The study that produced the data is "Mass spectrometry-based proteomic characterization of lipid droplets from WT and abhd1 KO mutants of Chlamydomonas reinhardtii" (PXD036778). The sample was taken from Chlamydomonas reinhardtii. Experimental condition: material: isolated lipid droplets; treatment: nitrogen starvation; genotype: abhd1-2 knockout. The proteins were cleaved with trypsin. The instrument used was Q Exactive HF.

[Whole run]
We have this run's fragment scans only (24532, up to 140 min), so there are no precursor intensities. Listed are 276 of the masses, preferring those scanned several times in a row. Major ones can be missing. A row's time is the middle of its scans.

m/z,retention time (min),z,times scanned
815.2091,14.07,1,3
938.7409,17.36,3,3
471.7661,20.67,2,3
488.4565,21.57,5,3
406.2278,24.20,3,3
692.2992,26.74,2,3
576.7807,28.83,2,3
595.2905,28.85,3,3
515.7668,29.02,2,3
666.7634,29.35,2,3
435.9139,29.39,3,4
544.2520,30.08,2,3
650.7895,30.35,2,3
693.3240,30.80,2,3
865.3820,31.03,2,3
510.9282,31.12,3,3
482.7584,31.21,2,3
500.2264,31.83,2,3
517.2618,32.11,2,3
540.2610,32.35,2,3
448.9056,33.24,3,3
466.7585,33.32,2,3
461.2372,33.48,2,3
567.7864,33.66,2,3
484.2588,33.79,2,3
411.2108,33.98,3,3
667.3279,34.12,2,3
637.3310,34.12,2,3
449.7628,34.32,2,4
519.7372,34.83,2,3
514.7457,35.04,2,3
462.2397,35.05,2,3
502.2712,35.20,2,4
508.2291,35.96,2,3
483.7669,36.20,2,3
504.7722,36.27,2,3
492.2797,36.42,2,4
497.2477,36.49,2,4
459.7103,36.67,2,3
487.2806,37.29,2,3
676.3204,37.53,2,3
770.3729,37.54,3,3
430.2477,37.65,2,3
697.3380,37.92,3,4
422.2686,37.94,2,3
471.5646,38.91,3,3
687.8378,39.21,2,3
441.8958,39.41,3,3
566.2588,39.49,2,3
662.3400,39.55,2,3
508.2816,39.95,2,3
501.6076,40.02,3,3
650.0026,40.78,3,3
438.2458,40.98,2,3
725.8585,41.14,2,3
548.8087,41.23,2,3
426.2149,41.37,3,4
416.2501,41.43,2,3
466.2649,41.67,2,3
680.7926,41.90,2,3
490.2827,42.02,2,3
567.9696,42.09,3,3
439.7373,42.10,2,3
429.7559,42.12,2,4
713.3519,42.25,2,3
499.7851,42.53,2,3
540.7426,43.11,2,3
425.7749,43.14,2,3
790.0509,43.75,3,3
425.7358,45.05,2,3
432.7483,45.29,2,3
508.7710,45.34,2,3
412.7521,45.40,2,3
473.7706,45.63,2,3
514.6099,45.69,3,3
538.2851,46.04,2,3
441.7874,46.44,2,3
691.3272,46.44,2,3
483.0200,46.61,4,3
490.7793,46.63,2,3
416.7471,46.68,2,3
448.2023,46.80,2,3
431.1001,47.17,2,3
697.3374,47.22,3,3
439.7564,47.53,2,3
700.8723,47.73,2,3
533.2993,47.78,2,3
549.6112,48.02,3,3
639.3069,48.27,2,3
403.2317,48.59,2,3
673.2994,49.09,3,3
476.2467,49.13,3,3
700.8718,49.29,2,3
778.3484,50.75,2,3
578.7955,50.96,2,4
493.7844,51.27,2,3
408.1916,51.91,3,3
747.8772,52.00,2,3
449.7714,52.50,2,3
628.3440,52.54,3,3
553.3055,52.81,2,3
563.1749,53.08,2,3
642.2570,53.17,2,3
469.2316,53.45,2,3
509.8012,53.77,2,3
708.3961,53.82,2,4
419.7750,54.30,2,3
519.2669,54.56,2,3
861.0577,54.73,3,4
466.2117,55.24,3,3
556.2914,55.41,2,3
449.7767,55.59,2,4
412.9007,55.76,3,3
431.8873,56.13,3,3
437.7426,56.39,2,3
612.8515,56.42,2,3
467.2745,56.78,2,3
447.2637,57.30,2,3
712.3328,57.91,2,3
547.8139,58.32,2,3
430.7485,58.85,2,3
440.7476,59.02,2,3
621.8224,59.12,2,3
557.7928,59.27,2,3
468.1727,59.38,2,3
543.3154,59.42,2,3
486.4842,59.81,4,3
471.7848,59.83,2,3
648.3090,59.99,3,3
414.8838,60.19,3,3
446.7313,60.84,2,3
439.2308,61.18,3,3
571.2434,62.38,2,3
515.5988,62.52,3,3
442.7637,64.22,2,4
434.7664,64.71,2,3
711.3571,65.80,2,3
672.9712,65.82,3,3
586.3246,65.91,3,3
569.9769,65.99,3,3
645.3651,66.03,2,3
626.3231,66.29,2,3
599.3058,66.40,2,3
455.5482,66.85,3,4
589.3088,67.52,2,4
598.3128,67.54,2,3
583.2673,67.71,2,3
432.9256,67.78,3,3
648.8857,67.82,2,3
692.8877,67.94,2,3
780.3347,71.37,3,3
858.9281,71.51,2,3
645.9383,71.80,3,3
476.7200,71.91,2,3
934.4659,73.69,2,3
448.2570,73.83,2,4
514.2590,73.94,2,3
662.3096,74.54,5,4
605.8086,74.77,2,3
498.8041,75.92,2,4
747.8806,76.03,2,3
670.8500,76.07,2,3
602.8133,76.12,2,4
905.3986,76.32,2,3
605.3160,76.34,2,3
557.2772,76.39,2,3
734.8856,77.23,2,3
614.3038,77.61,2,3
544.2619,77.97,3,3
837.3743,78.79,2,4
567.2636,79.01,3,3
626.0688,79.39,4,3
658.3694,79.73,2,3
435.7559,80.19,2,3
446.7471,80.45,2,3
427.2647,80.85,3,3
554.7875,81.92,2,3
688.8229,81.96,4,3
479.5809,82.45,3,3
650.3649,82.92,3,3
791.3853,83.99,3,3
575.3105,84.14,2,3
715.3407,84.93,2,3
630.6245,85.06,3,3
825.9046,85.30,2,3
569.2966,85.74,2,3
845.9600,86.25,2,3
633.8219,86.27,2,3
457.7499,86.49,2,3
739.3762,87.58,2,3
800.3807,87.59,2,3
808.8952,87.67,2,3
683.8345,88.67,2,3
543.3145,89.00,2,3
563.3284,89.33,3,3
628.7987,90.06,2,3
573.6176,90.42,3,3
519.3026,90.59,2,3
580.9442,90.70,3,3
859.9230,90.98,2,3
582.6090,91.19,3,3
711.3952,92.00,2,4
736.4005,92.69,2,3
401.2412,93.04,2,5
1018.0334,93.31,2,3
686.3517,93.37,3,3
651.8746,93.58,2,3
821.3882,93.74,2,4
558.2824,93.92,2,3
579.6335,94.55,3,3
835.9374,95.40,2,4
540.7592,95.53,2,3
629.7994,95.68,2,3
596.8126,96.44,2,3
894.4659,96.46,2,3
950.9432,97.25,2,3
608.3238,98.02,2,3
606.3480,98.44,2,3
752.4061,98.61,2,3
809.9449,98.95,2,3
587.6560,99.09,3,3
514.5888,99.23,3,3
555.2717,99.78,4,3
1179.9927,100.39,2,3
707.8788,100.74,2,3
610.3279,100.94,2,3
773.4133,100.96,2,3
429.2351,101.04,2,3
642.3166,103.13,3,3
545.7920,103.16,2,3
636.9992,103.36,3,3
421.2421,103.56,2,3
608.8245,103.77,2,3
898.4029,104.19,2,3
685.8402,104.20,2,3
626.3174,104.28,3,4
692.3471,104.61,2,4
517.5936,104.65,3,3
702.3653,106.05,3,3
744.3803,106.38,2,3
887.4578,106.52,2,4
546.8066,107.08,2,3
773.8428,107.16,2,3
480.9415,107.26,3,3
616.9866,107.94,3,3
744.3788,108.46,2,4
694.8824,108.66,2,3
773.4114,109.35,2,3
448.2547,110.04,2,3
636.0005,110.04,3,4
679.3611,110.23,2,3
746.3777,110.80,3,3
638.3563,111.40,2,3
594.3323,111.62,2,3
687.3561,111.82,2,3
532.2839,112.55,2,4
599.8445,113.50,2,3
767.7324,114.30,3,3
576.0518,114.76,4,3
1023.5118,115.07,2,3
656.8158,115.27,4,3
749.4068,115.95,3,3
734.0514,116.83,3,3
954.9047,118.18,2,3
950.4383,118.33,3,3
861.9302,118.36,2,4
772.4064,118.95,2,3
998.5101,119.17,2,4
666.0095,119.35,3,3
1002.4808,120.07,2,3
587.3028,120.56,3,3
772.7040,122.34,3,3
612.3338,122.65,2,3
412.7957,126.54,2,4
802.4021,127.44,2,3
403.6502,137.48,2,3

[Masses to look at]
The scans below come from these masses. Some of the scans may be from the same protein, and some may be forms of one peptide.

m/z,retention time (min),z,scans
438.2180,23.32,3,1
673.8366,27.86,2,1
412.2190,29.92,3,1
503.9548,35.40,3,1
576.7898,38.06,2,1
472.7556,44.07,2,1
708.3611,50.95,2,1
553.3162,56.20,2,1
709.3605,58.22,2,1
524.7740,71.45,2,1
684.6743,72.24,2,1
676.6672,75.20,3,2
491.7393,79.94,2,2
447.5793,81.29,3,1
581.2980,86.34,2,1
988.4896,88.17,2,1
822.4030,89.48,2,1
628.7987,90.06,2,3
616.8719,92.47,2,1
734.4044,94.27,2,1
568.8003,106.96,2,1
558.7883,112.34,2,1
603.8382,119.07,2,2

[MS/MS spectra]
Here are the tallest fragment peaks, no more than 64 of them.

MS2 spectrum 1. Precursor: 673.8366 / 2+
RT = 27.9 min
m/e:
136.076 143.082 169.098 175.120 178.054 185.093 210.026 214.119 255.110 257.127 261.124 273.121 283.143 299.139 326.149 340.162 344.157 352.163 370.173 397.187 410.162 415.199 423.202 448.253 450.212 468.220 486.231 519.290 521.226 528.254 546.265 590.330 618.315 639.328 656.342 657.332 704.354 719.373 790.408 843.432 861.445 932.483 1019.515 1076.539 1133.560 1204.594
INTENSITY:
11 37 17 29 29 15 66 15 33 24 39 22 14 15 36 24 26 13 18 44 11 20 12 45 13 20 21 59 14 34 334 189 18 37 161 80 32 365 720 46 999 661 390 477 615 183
Plausible peptides:
  AAAGGSAAAEAAATTR (very high)
Fragment matches:
143.082 b_2
175.120 y_1
214.119 b_3
257.127 AAGG internal
273.121 AGGS internal
397.187 b_6-18
415.199 b_6
448.253 y_4
468.220 b_7-18
486.231 b_7
519.290 y_5
590.330 y_6
719.373 y_7
790.408 y_8
843.432 y_9-18
861.445 y_9
932.483 y_10
1019.515 y_11
1076.539 y_12
1133.560 y_13
1204.594 y_14

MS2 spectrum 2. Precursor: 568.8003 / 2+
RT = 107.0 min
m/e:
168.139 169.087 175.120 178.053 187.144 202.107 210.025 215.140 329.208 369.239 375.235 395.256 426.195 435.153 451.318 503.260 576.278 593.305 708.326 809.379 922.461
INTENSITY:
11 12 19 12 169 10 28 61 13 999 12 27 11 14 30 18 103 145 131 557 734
Plausible peptides:
  TLLTDW(diox)ISR (high)
Fragment matches:
175.120 y_1
187.144 a_2
215.140 b_2
375.235 y_3
435.153 TDW(diox) internal
576.278 y_4-17
593.305 y_4
708.326 y_5
809.379 y_6
922.461 y_7

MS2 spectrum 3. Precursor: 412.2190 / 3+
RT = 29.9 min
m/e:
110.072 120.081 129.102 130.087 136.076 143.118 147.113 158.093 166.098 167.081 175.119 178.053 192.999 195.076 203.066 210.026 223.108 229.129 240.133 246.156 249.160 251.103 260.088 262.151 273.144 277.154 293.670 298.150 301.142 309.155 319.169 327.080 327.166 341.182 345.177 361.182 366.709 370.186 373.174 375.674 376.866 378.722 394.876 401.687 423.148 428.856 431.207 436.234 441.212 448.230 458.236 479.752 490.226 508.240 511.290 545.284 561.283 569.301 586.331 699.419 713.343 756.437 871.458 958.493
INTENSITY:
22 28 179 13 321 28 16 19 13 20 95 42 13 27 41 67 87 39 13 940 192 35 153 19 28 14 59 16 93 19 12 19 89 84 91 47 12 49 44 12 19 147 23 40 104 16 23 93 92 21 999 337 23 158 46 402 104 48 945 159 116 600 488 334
Plausible peptides:
  IYSDGIKPDAR (very high)
Fragment matches:
136.076 imm. Y
158.093 y_1-17
175.119 y_1
203.066 SD internal
223.108 YS-28 internal
229.129 y_2-17
246.156 y_2
249.160 a_2
251.103 YS internal
260.088 SDG internal
277.154 b_2
293.670 y_5(2+)
341.182 KPD internal
361.182 y_3
373.174 SDGI internal
378.722 y_7(2+)
423.148 YSDG internal
436.234 y_8(2+)
441.212 y_4-17
458.236 y_4
479.752 y_9(2+)
561.283 y_10(2+)
569.301 y_5-17
586.331 y_5
699.419 y_6
756.437 y_7
871.458 y_8
958.493 y_9

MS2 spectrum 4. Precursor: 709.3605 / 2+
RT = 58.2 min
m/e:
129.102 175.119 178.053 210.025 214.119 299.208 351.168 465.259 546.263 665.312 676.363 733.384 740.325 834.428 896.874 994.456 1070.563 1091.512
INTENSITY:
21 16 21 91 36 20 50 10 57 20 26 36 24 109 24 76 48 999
Plausible peptides:
  GVGLPC(cam)TTTEAVGR (high)
Fragment matches:
129.102 a_2
175.119 y_1
214.119 b_3
546.263 y_10(2+)
733.384 y_7
834.428 y_8
994.456 y_9
1091.512 y_10

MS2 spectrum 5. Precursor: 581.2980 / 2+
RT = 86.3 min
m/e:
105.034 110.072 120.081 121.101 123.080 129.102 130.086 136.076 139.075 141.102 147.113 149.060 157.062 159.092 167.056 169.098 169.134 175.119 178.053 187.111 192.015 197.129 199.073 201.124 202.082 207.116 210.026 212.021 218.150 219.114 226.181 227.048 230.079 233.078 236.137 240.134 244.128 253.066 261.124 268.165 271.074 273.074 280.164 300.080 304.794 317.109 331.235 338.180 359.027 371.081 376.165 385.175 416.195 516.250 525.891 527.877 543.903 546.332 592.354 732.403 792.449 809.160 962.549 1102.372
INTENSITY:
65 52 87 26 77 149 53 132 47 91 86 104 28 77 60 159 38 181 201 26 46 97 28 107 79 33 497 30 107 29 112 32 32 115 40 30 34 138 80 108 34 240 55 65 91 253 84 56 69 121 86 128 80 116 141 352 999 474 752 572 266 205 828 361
Plausible peptides:
  SNDLWTNLAK (very high)
Fragment matches:
129.102 y_1-18
130.086 y_1-17
147.113 y_1
159.092 imm. W
201.124 y_2-17
202.082 b_2
218.150 y_2
300.080 b_3-17
317.109 b_3
331.235 y_3
546.332 y_5
732.403 y_6

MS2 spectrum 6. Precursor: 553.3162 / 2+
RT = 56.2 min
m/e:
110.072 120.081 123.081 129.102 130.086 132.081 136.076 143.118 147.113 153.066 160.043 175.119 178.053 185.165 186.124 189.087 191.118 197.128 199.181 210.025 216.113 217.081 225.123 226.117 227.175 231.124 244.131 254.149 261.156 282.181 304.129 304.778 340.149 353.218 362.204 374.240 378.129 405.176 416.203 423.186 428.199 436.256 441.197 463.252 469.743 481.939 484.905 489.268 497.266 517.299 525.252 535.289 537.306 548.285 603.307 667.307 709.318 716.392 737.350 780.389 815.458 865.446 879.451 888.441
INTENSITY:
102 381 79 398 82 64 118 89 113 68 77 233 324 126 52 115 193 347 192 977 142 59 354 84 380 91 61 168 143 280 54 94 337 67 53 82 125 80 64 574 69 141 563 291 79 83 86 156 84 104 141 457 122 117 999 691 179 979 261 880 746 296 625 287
Plausible peptides:
  ILVLGM(ox)TGTGK (very high)
Fragment matches:
129.102 y_1-18
130.086 y_1-17
147.113 y_1
186.124 y_2-18
199.181 a_2
227.175 b_2
362.204 y_4
463.252 y_5
603.307 y_7-64
667.307 y_7
716.392 y_8-64
780.389 y_8
815.458 y_9-64

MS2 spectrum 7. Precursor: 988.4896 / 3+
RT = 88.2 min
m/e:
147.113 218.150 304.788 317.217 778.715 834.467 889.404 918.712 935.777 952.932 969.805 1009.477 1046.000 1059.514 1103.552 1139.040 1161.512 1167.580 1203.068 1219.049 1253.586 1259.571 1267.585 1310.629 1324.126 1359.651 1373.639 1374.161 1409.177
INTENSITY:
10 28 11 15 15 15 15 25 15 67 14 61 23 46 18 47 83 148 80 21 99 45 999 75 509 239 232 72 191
Plausible peptides:
  VLSSQN(deam)GREYLLEEEQRGGEEEIVAK (low)
Fragment matches:
147.113 y_1
218.150 y_2
317.217 y_3
1167.580 y_20(2+)
1203.068 b_21(2+)
1267.585 b_22(2+)
1324.126 b_23(2+)
1409.177 b_25(2+)

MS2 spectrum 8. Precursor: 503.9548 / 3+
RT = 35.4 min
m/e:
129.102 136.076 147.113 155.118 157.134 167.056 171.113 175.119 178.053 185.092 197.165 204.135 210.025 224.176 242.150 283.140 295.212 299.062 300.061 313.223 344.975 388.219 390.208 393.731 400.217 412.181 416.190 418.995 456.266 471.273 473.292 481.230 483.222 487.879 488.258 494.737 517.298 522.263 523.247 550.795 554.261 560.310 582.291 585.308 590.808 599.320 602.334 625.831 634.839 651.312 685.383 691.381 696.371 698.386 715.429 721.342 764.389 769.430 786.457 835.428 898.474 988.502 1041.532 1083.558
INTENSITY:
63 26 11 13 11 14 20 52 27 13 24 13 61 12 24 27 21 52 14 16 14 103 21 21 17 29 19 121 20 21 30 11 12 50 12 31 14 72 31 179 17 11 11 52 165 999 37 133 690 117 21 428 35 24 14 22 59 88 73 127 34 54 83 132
Plausible peptides:
  KLAPGQEALEAARR (very high)
Fragment matches:
175.119 y_1
224.176 b_2-18
283.140 PGQ internal
295.212 b_3-18
313.223 b_3
393.731 y_7(2+)
412.181 PGQE internal
456.266 y_4-17
473.292 y_4
483.222 PGQEA internal
550.795 y_10(2+)
585.308 y_5-17
590.808 y_11-17(2+)
599.320 y_11(2+)
602.334 y_5
625.831 y_12-18(2+)
634.839 y_12(2+)
691.381 y_13(2+)
769.430 y_7-17
786.457 y_7
898.474 y_8-17
1083.558 y_10-17

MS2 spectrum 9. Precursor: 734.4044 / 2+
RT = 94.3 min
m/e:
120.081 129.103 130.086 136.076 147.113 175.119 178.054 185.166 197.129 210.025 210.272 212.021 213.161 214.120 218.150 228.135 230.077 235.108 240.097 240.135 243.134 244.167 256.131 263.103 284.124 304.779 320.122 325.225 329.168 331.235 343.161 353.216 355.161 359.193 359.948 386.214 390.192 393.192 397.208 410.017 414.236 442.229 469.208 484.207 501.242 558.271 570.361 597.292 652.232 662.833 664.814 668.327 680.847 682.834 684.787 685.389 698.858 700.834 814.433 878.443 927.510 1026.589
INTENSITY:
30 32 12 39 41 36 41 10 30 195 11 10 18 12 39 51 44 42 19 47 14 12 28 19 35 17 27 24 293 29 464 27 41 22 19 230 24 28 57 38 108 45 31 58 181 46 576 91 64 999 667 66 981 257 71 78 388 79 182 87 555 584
Plausible peptides:
  LNDVVLEDPAAIAK (very high)
Fragment matches:
129.103 y_1-18
130.086 y_1-17
147.113 y_1
218.150 y_2
228.135 b_2
240.135 PAA internal
284.124 DPA internal
331.235 y_3
343.161 b_3
353.216 PAAI internal
355.161 DPAA internal
414.236 a_4
442.229 b_4
570.361 y_6
685.389 y_7
814.433 y_8
927.510 y_9
1026.589 y_10

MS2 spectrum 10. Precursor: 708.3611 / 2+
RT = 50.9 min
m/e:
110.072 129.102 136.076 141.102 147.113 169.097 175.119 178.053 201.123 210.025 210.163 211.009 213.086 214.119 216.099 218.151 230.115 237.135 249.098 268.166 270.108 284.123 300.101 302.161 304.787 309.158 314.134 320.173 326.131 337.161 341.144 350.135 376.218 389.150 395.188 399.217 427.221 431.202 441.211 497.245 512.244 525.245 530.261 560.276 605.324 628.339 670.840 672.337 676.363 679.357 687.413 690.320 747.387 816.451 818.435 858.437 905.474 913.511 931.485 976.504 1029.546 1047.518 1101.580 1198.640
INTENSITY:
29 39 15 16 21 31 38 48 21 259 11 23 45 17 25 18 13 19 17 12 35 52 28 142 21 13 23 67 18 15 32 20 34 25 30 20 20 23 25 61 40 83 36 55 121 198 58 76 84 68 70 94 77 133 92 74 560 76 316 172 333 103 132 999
Plausible peptides:
  VGPDAASAAASAASAAK (very high)
Fragment matches:
129.102 a_2
147.113 y_1
201.123 y_2-17
214.119 AAA internal
218.151 y_2
230.115 AAS internal
270.108 GPD internal
284.123 PDA internal
341.144 GPDA internal
376.218 y_4
605.324 y_7
676.363 y_8
818.435 y_10
905.474 y_11
976.504 y_12

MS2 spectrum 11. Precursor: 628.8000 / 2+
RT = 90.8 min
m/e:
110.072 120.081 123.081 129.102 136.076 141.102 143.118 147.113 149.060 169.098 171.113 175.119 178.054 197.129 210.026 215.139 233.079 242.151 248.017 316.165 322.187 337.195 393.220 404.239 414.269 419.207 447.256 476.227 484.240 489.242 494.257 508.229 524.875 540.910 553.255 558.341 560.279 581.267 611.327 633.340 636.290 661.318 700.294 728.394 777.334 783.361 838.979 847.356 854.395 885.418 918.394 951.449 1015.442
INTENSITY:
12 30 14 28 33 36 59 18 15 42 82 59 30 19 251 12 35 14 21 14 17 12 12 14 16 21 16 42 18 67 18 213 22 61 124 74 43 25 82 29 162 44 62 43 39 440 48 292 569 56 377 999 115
Plausible peptides:
  GIAPAFM(ox)C(cam)AFR (very high)
Fragment matches:
120.081 imm. F
143.118 a_2
171.113 b_2
175.119 y_1
242.151 b_3
316.165 PAF internal
322.187 y_2
393.220 y_3
476.227 y_8-64(2+)
508.229 y_8(2+)
553.255 y_4
636.290 y_5-64
700.294 y_5
783.361 y_6-64
847.356 y_6
854.395 y_7-64
918.394 y_7
951.449 y_8-64
1015.442 y_8

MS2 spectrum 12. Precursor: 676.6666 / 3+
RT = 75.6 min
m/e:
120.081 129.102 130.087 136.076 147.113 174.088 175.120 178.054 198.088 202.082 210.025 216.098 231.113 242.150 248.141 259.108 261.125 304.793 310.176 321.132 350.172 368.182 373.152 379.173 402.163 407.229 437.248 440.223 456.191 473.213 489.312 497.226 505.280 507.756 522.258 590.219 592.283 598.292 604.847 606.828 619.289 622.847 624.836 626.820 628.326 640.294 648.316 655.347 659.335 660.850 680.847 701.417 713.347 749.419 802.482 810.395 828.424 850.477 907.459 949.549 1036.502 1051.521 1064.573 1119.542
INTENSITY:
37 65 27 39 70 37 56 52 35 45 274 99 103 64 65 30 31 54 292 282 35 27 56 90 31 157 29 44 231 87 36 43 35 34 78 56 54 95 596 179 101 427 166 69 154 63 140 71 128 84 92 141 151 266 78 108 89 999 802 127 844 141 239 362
Plausible peptides:
  QFNTIAGLM(ox)EGTARPDYK (high)
Fragment matches:
120.081 imm. F
129.102 y_1-18
130.087 y_1-17
136.076 imm. Y
147.113 y_1
242.150 IAG internal
248.141 a_2
259.108 b_2-17
310.176 y_2
373.152 b_3-17
440.223 ARPD internal
473.213 b_4-18
522.258 y_4
592.283 y_10(2+)
640.294 y_11-17(2+)
828.424 b_8-17
907.459 y_8
1036.502 y_9
1119.542 y_10-64

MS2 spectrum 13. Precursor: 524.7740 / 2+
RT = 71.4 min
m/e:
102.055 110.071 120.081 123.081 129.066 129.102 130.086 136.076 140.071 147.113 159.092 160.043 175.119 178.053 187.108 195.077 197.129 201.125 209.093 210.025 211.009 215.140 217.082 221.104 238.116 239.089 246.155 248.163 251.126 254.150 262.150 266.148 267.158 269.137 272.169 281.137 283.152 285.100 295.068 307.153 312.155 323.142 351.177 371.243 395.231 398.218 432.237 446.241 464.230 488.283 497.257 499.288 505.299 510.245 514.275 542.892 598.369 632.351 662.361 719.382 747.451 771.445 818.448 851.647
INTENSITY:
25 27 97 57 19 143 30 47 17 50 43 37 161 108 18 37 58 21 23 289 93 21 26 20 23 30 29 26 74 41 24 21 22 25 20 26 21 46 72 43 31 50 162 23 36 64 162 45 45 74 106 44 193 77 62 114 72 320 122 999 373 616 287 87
Plausible peptides:
  ETVSSLWAR (very high)
Fragment matches:
102.055 a_1
159.092 imm. W
175.119 y_1
246.155 y_2
312.155 b_3-18
432.237 y_3
632.351 y_5
719.382 y_6
818.448 y_7

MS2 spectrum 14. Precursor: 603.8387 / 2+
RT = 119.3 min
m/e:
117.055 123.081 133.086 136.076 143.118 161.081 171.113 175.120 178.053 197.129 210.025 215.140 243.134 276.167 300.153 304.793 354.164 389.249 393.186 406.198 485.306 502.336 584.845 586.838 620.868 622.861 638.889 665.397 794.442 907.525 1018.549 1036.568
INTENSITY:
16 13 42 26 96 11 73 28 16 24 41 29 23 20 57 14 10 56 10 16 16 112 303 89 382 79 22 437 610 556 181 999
Plausible peptides:
  AVELEYLLTR (very high)
Fragment matches:
136.076 imm. Y
143.118 a_2
171.113 b_2
175.120 y_1
197.129 LT-18 internal
215.140 LT internal
243.134 EL internal
276.167 y_2
300.153 b_3
389.249 y_3
406.198 LEY internal
485.306 y_4-17
502.336 y_4
665.397 y_5
794.442 y_6
907.525 y_7
1018.549 y_8-18
1036.568 y_8

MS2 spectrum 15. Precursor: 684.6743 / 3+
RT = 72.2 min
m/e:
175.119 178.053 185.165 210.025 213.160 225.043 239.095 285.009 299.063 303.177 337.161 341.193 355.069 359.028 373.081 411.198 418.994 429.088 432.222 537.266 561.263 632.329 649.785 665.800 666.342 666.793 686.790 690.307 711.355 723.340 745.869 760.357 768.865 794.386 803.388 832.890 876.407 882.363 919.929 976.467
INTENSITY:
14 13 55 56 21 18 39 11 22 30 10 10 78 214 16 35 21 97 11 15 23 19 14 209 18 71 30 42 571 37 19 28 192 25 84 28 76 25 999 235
Plausible peptides:
  VLSSQN(deam)GREYLLEEEQR as its M+1 isotope (high)
Fragment matches:
175.119 y_1
185.165 a_2
213.160 b_2
303.177 y_2
432.222 y_3
561.263 y_4
690.307 y_5
711.355 y_11(2+)
745.869 b_13(2+)
760.357 y_12-17(2+)
768.865 y_12(2+)
803.388 y_6
832.890 y_13(2+)
876.407 y_14(2+)
919.929 y_15(2+)
976.467 y_16(2+)

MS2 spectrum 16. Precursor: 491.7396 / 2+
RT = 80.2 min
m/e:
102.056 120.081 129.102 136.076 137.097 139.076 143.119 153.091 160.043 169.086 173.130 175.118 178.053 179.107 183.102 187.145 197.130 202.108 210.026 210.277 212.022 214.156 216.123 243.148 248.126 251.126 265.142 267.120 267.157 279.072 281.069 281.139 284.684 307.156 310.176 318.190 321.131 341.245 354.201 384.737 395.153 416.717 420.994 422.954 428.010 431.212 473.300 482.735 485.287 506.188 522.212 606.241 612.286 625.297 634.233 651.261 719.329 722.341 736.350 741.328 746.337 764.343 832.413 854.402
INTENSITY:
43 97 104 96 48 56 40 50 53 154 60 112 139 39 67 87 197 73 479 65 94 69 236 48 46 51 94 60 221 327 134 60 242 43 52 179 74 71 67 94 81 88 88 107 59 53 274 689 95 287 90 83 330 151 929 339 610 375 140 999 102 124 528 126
Plausible peptides:
  QLEEELLS and a sodium ion in place of a proton (+21.982 Da), position not fixed by the fragments (high)
Fragment matches:
102.056 imm. E
214.156 a_2
482.735 precursor-18(2+)
522.212 b_4
612.286 y_5
634.233 b_5-17
651.261 b_5
736.350 a_6
741.328 y_6
746.337 b_6-18
764.343 b_6

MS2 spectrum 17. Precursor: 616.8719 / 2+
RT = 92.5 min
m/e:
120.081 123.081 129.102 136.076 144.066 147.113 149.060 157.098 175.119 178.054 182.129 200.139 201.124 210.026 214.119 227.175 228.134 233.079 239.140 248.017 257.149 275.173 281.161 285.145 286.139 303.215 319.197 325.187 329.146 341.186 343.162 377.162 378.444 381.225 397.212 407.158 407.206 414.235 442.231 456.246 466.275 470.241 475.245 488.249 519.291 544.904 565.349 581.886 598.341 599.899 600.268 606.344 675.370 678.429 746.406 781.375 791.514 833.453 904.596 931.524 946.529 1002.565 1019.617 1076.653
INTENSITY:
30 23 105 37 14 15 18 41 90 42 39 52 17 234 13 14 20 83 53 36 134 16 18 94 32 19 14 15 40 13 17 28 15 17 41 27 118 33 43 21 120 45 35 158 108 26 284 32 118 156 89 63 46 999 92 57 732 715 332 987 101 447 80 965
Plausible peptides:
  GVGDLILVYKR (very high)
Fragment matches:
129.102 a_2
136.076 imm. Y
157.098 b_2
175.119 y_1
214.119 b_3
227.175 LI internal
286.139 GDL internal
303.215 y_2
329.146 b_4
414.235 a_5
442.231 b_5
466.275 y_3
565.349 y_4
678.429 y_5
791.514 y_6
904.596 y_7
1019.617 y_8
1076.653 y_9

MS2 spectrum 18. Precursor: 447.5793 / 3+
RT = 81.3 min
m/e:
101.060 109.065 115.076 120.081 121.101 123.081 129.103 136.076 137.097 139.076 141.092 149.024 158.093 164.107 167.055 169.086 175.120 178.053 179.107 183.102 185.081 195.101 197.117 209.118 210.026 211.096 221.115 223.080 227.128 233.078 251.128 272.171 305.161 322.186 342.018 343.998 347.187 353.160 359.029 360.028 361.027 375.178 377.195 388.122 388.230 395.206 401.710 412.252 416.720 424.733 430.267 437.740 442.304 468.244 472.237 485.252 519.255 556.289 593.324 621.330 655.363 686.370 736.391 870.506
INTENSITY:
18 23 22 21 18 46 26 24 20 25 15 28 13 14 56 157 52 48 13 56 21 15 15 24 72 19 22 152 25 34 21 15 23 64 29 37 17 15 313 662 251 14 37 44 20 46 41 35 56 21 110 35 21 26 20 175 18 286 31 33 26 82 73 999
Plausible peptides:
  TLKVEDVAYFR (very high)
Fragment matches:
120.081 imm. F
136.076 imm. Y
158.093 y_1-17
175.120 y_1
305.161 y_2-17
322.186 y_2
442.304 b_4
485.252 y_3
556.289 y_4
655.363 y_5
686.370 b_6

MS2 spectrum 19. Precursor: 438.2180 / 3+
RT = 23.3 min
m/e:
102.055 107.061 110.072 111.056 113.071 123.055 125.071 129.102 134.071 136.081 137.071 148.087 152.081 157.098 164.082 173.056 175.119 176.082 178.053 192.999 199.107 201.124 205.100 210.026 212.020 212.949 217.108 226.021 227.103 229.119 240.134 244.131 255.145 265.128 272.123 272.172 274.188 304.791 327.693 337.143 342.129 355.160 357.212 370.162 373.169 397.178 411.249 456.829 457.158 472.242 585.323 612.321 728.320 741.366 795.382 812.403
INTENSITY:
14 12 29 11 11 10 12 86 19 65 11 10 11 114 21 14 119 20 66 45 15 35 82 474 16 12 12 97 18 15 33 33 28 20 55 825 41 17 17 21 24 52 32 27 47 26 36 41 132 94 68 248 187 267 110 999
Plausible peptides:
  VEKDIPEDDPR (very high)
Fragment matches:
102.055 imm. E
175.119 y_1
201.124 a_2
229.119 b_2
255.145 y_2-17
272.172 y_2
342.129 PED internal
355.160 EKD-18 internal
357.212 b_3
373.169 EKD internal
457.158 PEDD internal
472.242 b_4
585.323 b_5
728.320 y_6
Probable second peptide in the scan: TMDGVAENSHVR, 3+, precursor 439.21. Ions: y_2 274.188, y_3 411.249, y_5 612.321, y_6 741.366, y_7 812.403

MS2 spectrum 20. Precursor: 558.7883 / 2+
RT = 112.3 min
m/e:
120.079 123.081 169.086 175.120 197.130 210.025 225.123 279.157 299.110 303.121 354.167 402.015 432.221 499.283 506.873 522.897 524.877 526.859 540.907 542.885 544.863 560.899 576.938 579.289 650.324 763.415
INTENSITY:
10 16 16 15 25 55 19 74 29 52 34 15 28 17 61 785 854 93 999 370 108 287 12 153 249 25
Plausible peptides:
  (pyro)-QIELAFQER (high)
Fragment matches:
120.079 imm. F
175.120 y_1
197.130 a_2
225.123 b_2
354.167 b_3
432.221 y_3
579.289 y_4
650.324 y_5
763.415 y_6

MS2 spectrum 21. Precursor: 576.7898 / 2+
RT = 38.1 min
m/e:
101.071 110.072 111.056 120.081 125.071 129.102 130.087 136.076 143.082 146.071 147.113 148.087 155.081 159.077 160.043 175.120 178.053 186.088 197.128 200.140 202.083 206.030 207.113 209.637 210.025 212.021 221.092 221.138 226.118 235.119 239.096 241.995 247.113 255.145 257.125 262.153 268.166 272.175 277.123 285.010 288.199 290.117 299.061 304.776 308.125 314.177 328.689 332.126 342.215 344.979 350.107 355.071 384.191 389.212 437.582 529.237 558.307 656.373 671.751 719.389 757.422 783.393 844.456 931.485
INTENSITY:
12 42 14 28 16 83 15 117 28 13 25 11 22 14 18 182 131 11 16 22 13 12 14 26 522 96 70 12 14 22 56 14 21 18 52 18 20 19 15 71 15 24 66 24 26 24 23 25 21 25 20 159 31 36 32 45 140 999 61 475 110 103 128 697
Plausible peptides:
  GYSSTPGIVDR as its M+1 isotope (very high)
Fragment matches:
136.076 imm. Y
155.081 PG internal
175.120 y_1
221.092 b_2
268.166 PGI internal
290.117 b_3-18
308.125 b_3
328.689 y_6(2+)
389.212 y_3
656.373 y_6
757.422 y_7
844.456 y_8
931.485 y_9

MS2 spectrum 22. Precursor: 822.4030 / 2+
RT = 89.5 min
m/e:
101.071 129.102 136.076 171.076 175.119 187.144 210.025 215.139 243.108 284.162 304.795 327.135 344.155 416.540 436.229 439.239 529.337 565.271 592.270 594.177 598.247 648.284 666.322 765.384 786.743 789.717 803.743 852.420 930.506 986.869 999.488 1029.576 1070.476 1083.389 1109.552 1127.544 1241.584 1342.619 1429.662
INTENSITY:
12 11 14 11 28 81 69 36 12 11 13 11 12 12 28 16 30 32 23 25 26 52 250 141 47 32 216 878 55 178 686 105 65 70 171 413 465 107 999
Plausible peptides:
  TLSTNQFSVTENFR (very high)
Fragment matches:
101.071 imm. Q
175.119 y_1
187.144 a_2
215.139 b_2
243.108 NQ internal
284.162 b_3-18
344.155 TNQ internal
436.229 y_3
565.271 y_4
666.322 y_5
765.384 y_6
852.420 y_7
999.488 y_8
1109.552 y_9-18
1127.544 y_9
1241.584 y_10
1342.619 y_11
1429.662 y_12

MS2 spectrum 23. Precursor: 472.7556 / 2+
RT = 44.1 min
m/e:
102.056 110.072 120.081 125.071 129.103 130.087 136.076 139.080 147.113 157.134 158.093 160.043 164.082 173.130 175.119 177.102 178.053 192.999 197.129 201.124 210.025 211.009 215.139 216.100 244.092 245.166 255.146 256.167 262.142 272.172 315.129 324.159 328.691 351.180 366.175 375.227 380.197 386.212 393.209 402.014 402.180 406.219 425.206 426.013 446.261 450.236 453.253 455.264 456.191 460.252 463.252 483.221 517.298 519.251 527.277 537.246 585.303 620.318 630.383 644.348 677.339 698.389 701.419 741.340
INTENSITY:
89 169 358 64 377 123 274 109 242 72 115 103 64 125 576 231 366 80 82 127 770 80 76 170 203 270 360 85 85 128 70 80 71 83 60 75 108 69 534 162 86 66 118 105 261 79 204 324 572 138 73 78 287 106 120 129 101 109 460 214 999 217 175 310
Plausible peptides:
  NEALAALDK (very high)
Fragment matches:
102.056 imm. E
129.103 y_1-18
130.087 y_1-17
147.113 y_1
216.100 a_2
244.092 b_2
262.142 y_2
315.129 b_3
375.227 y_3
446.261 y_4
517.298 y_5
630.383 y_6
701.419 y_7

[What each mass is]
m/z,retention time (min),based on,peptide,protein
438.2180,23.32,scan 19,VEKDIPEDDPR,H(+)-exporting diphosphatase (A8J0B0)
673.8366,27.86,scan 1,AAAGGSAAAEAAATTR,ACB domain-containing protein (A0A2K3E021)
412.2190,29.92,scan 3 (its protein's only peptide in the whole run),IYSDGIKPDAR,Acyltransferase (A8INZ7) (rests on one peptide)
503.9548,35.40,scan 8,KLAPGQEALEAARR,Dolichyl-diphosphooligosaccharide--protein glycosyltransferase subunit 1 (A0A2K3D477)
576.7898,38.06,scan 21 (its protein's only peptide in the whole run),GYSSTPGIVDR as its M+1 isotope,Protein TIC 20 (A0A2K3E791) (rests on one peptide)
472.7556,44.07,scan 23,NEALAALDK,Proton pump-interactor 1 (A0A2K3DYI3)
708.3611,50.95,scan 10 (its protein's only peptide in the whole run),VGPDAASAAASAASAAK,Ion transport domain-containing protein (A0A2K3DE40) (rests on one peptide)
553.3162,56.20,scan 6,ILVLGM(ox)TGTGK,AIG1-type G domain-containing protein (A0A2K3CR90)
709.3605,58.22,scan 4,GVGLPC(cam)TTTEAVGR,NAD-dependent epimerase/dehydratase domain-containing protein (A8J9I9)
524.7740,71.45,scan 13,ETVSSLWAR,AIG1-type G domain-containing protein (A0A2K3CR90)
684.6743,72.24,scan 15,VLSSQN(deam)GREYLLEEEQR as its M+1 isotope,H(+)-exporting diphosphatase (A8J0B0)
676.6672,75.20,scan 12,QFNTIAGLM(ox)EGTARPDYK,H(+)-exporting diphosphatase (A8J0B0)
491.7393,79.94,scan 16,QLEEELLS with a sodium ion in place of a proton (+21.982 Da); the site is not settled,Uncharacterized protein (A8J7H8)
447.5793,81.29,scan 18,TLKVEDVAYFR,Fungal lipase-type domain-containing protein (A0A2K3DE56)
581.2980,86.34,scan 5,SNDLWTNLAK,Protein kinase domain-containing protein (A0A2K3DHY5)
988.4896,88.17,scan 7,VLSSQN(deam)GREYLLEEEQRGGEEEIVAK (uncertain),"H(+)-exporting diphosphatase (A8J0B0), if the peptide is right"
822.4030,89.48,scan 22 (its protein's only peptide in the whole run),TLSTNQFSVTENFR,Endoplasmic reticulum-Golgi intermediate compartment protein 3 (A0A2K3D097) (rests on one peptide)
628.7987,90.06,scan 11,GIAPAFM(ox)C(cam)AFR,H(+)-exporting diphosphatase (A8J0B0)
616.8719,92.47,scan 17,GVGDLILVYKR,ABC transporter domain-containing protein (A0A2K3CWL4)
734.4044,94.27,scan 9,LNDVVLEDPAAIAK,NAD-dependent epimerase/dehydratase domain-containing protein (A8J9I9)
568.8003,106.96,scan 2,TLLTDW(diox)ISR,ABC transporter domain-containing protein (A0A2K3CWL4)
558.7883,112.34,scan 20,(pyro)-QIELAFQER,ABC transporter domain-containing protein (A0A2K3CWL4)
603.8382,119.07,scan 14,AVELEYLLTR,ABC transporter domain-containing protein (A0A2K3CWL4)

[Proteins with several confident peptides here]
- Scans 2, 14, 17 and 20: 4 peptides of ABC transporter domain-containing protein (CHLRE_15g637761v5, A0A2K3CWL4). These scans cover residues 112-120, 164-172, 408-418 and 620-629 of its 786 residues.
- Scans 4 and 9: 2 peptides of NAD-dependent epimerase/dehydratase domain-containing protein (CHLRE_16g650000v5, A8J9I9). These scans cover residues 45-58 and 183-196 of its 233 residues.
- Scans 6 and 13: 2 peptides of AIG1-type G domain-containing protein (CHLRE_17g734300v5, A0A2K3CR90). These scans cover residues 282-292 and 920-928 of its 967 residues.
- Scans 11, 12, 15 and 19: 4 peptides of H(+)-exporting diphosphatase (CHLRE_09g394436v5, A8J0B0). These scans cover residues 40-56, 160-170, 244-254 and 602-619 of its 763 residues. Scan 7 may belong here too.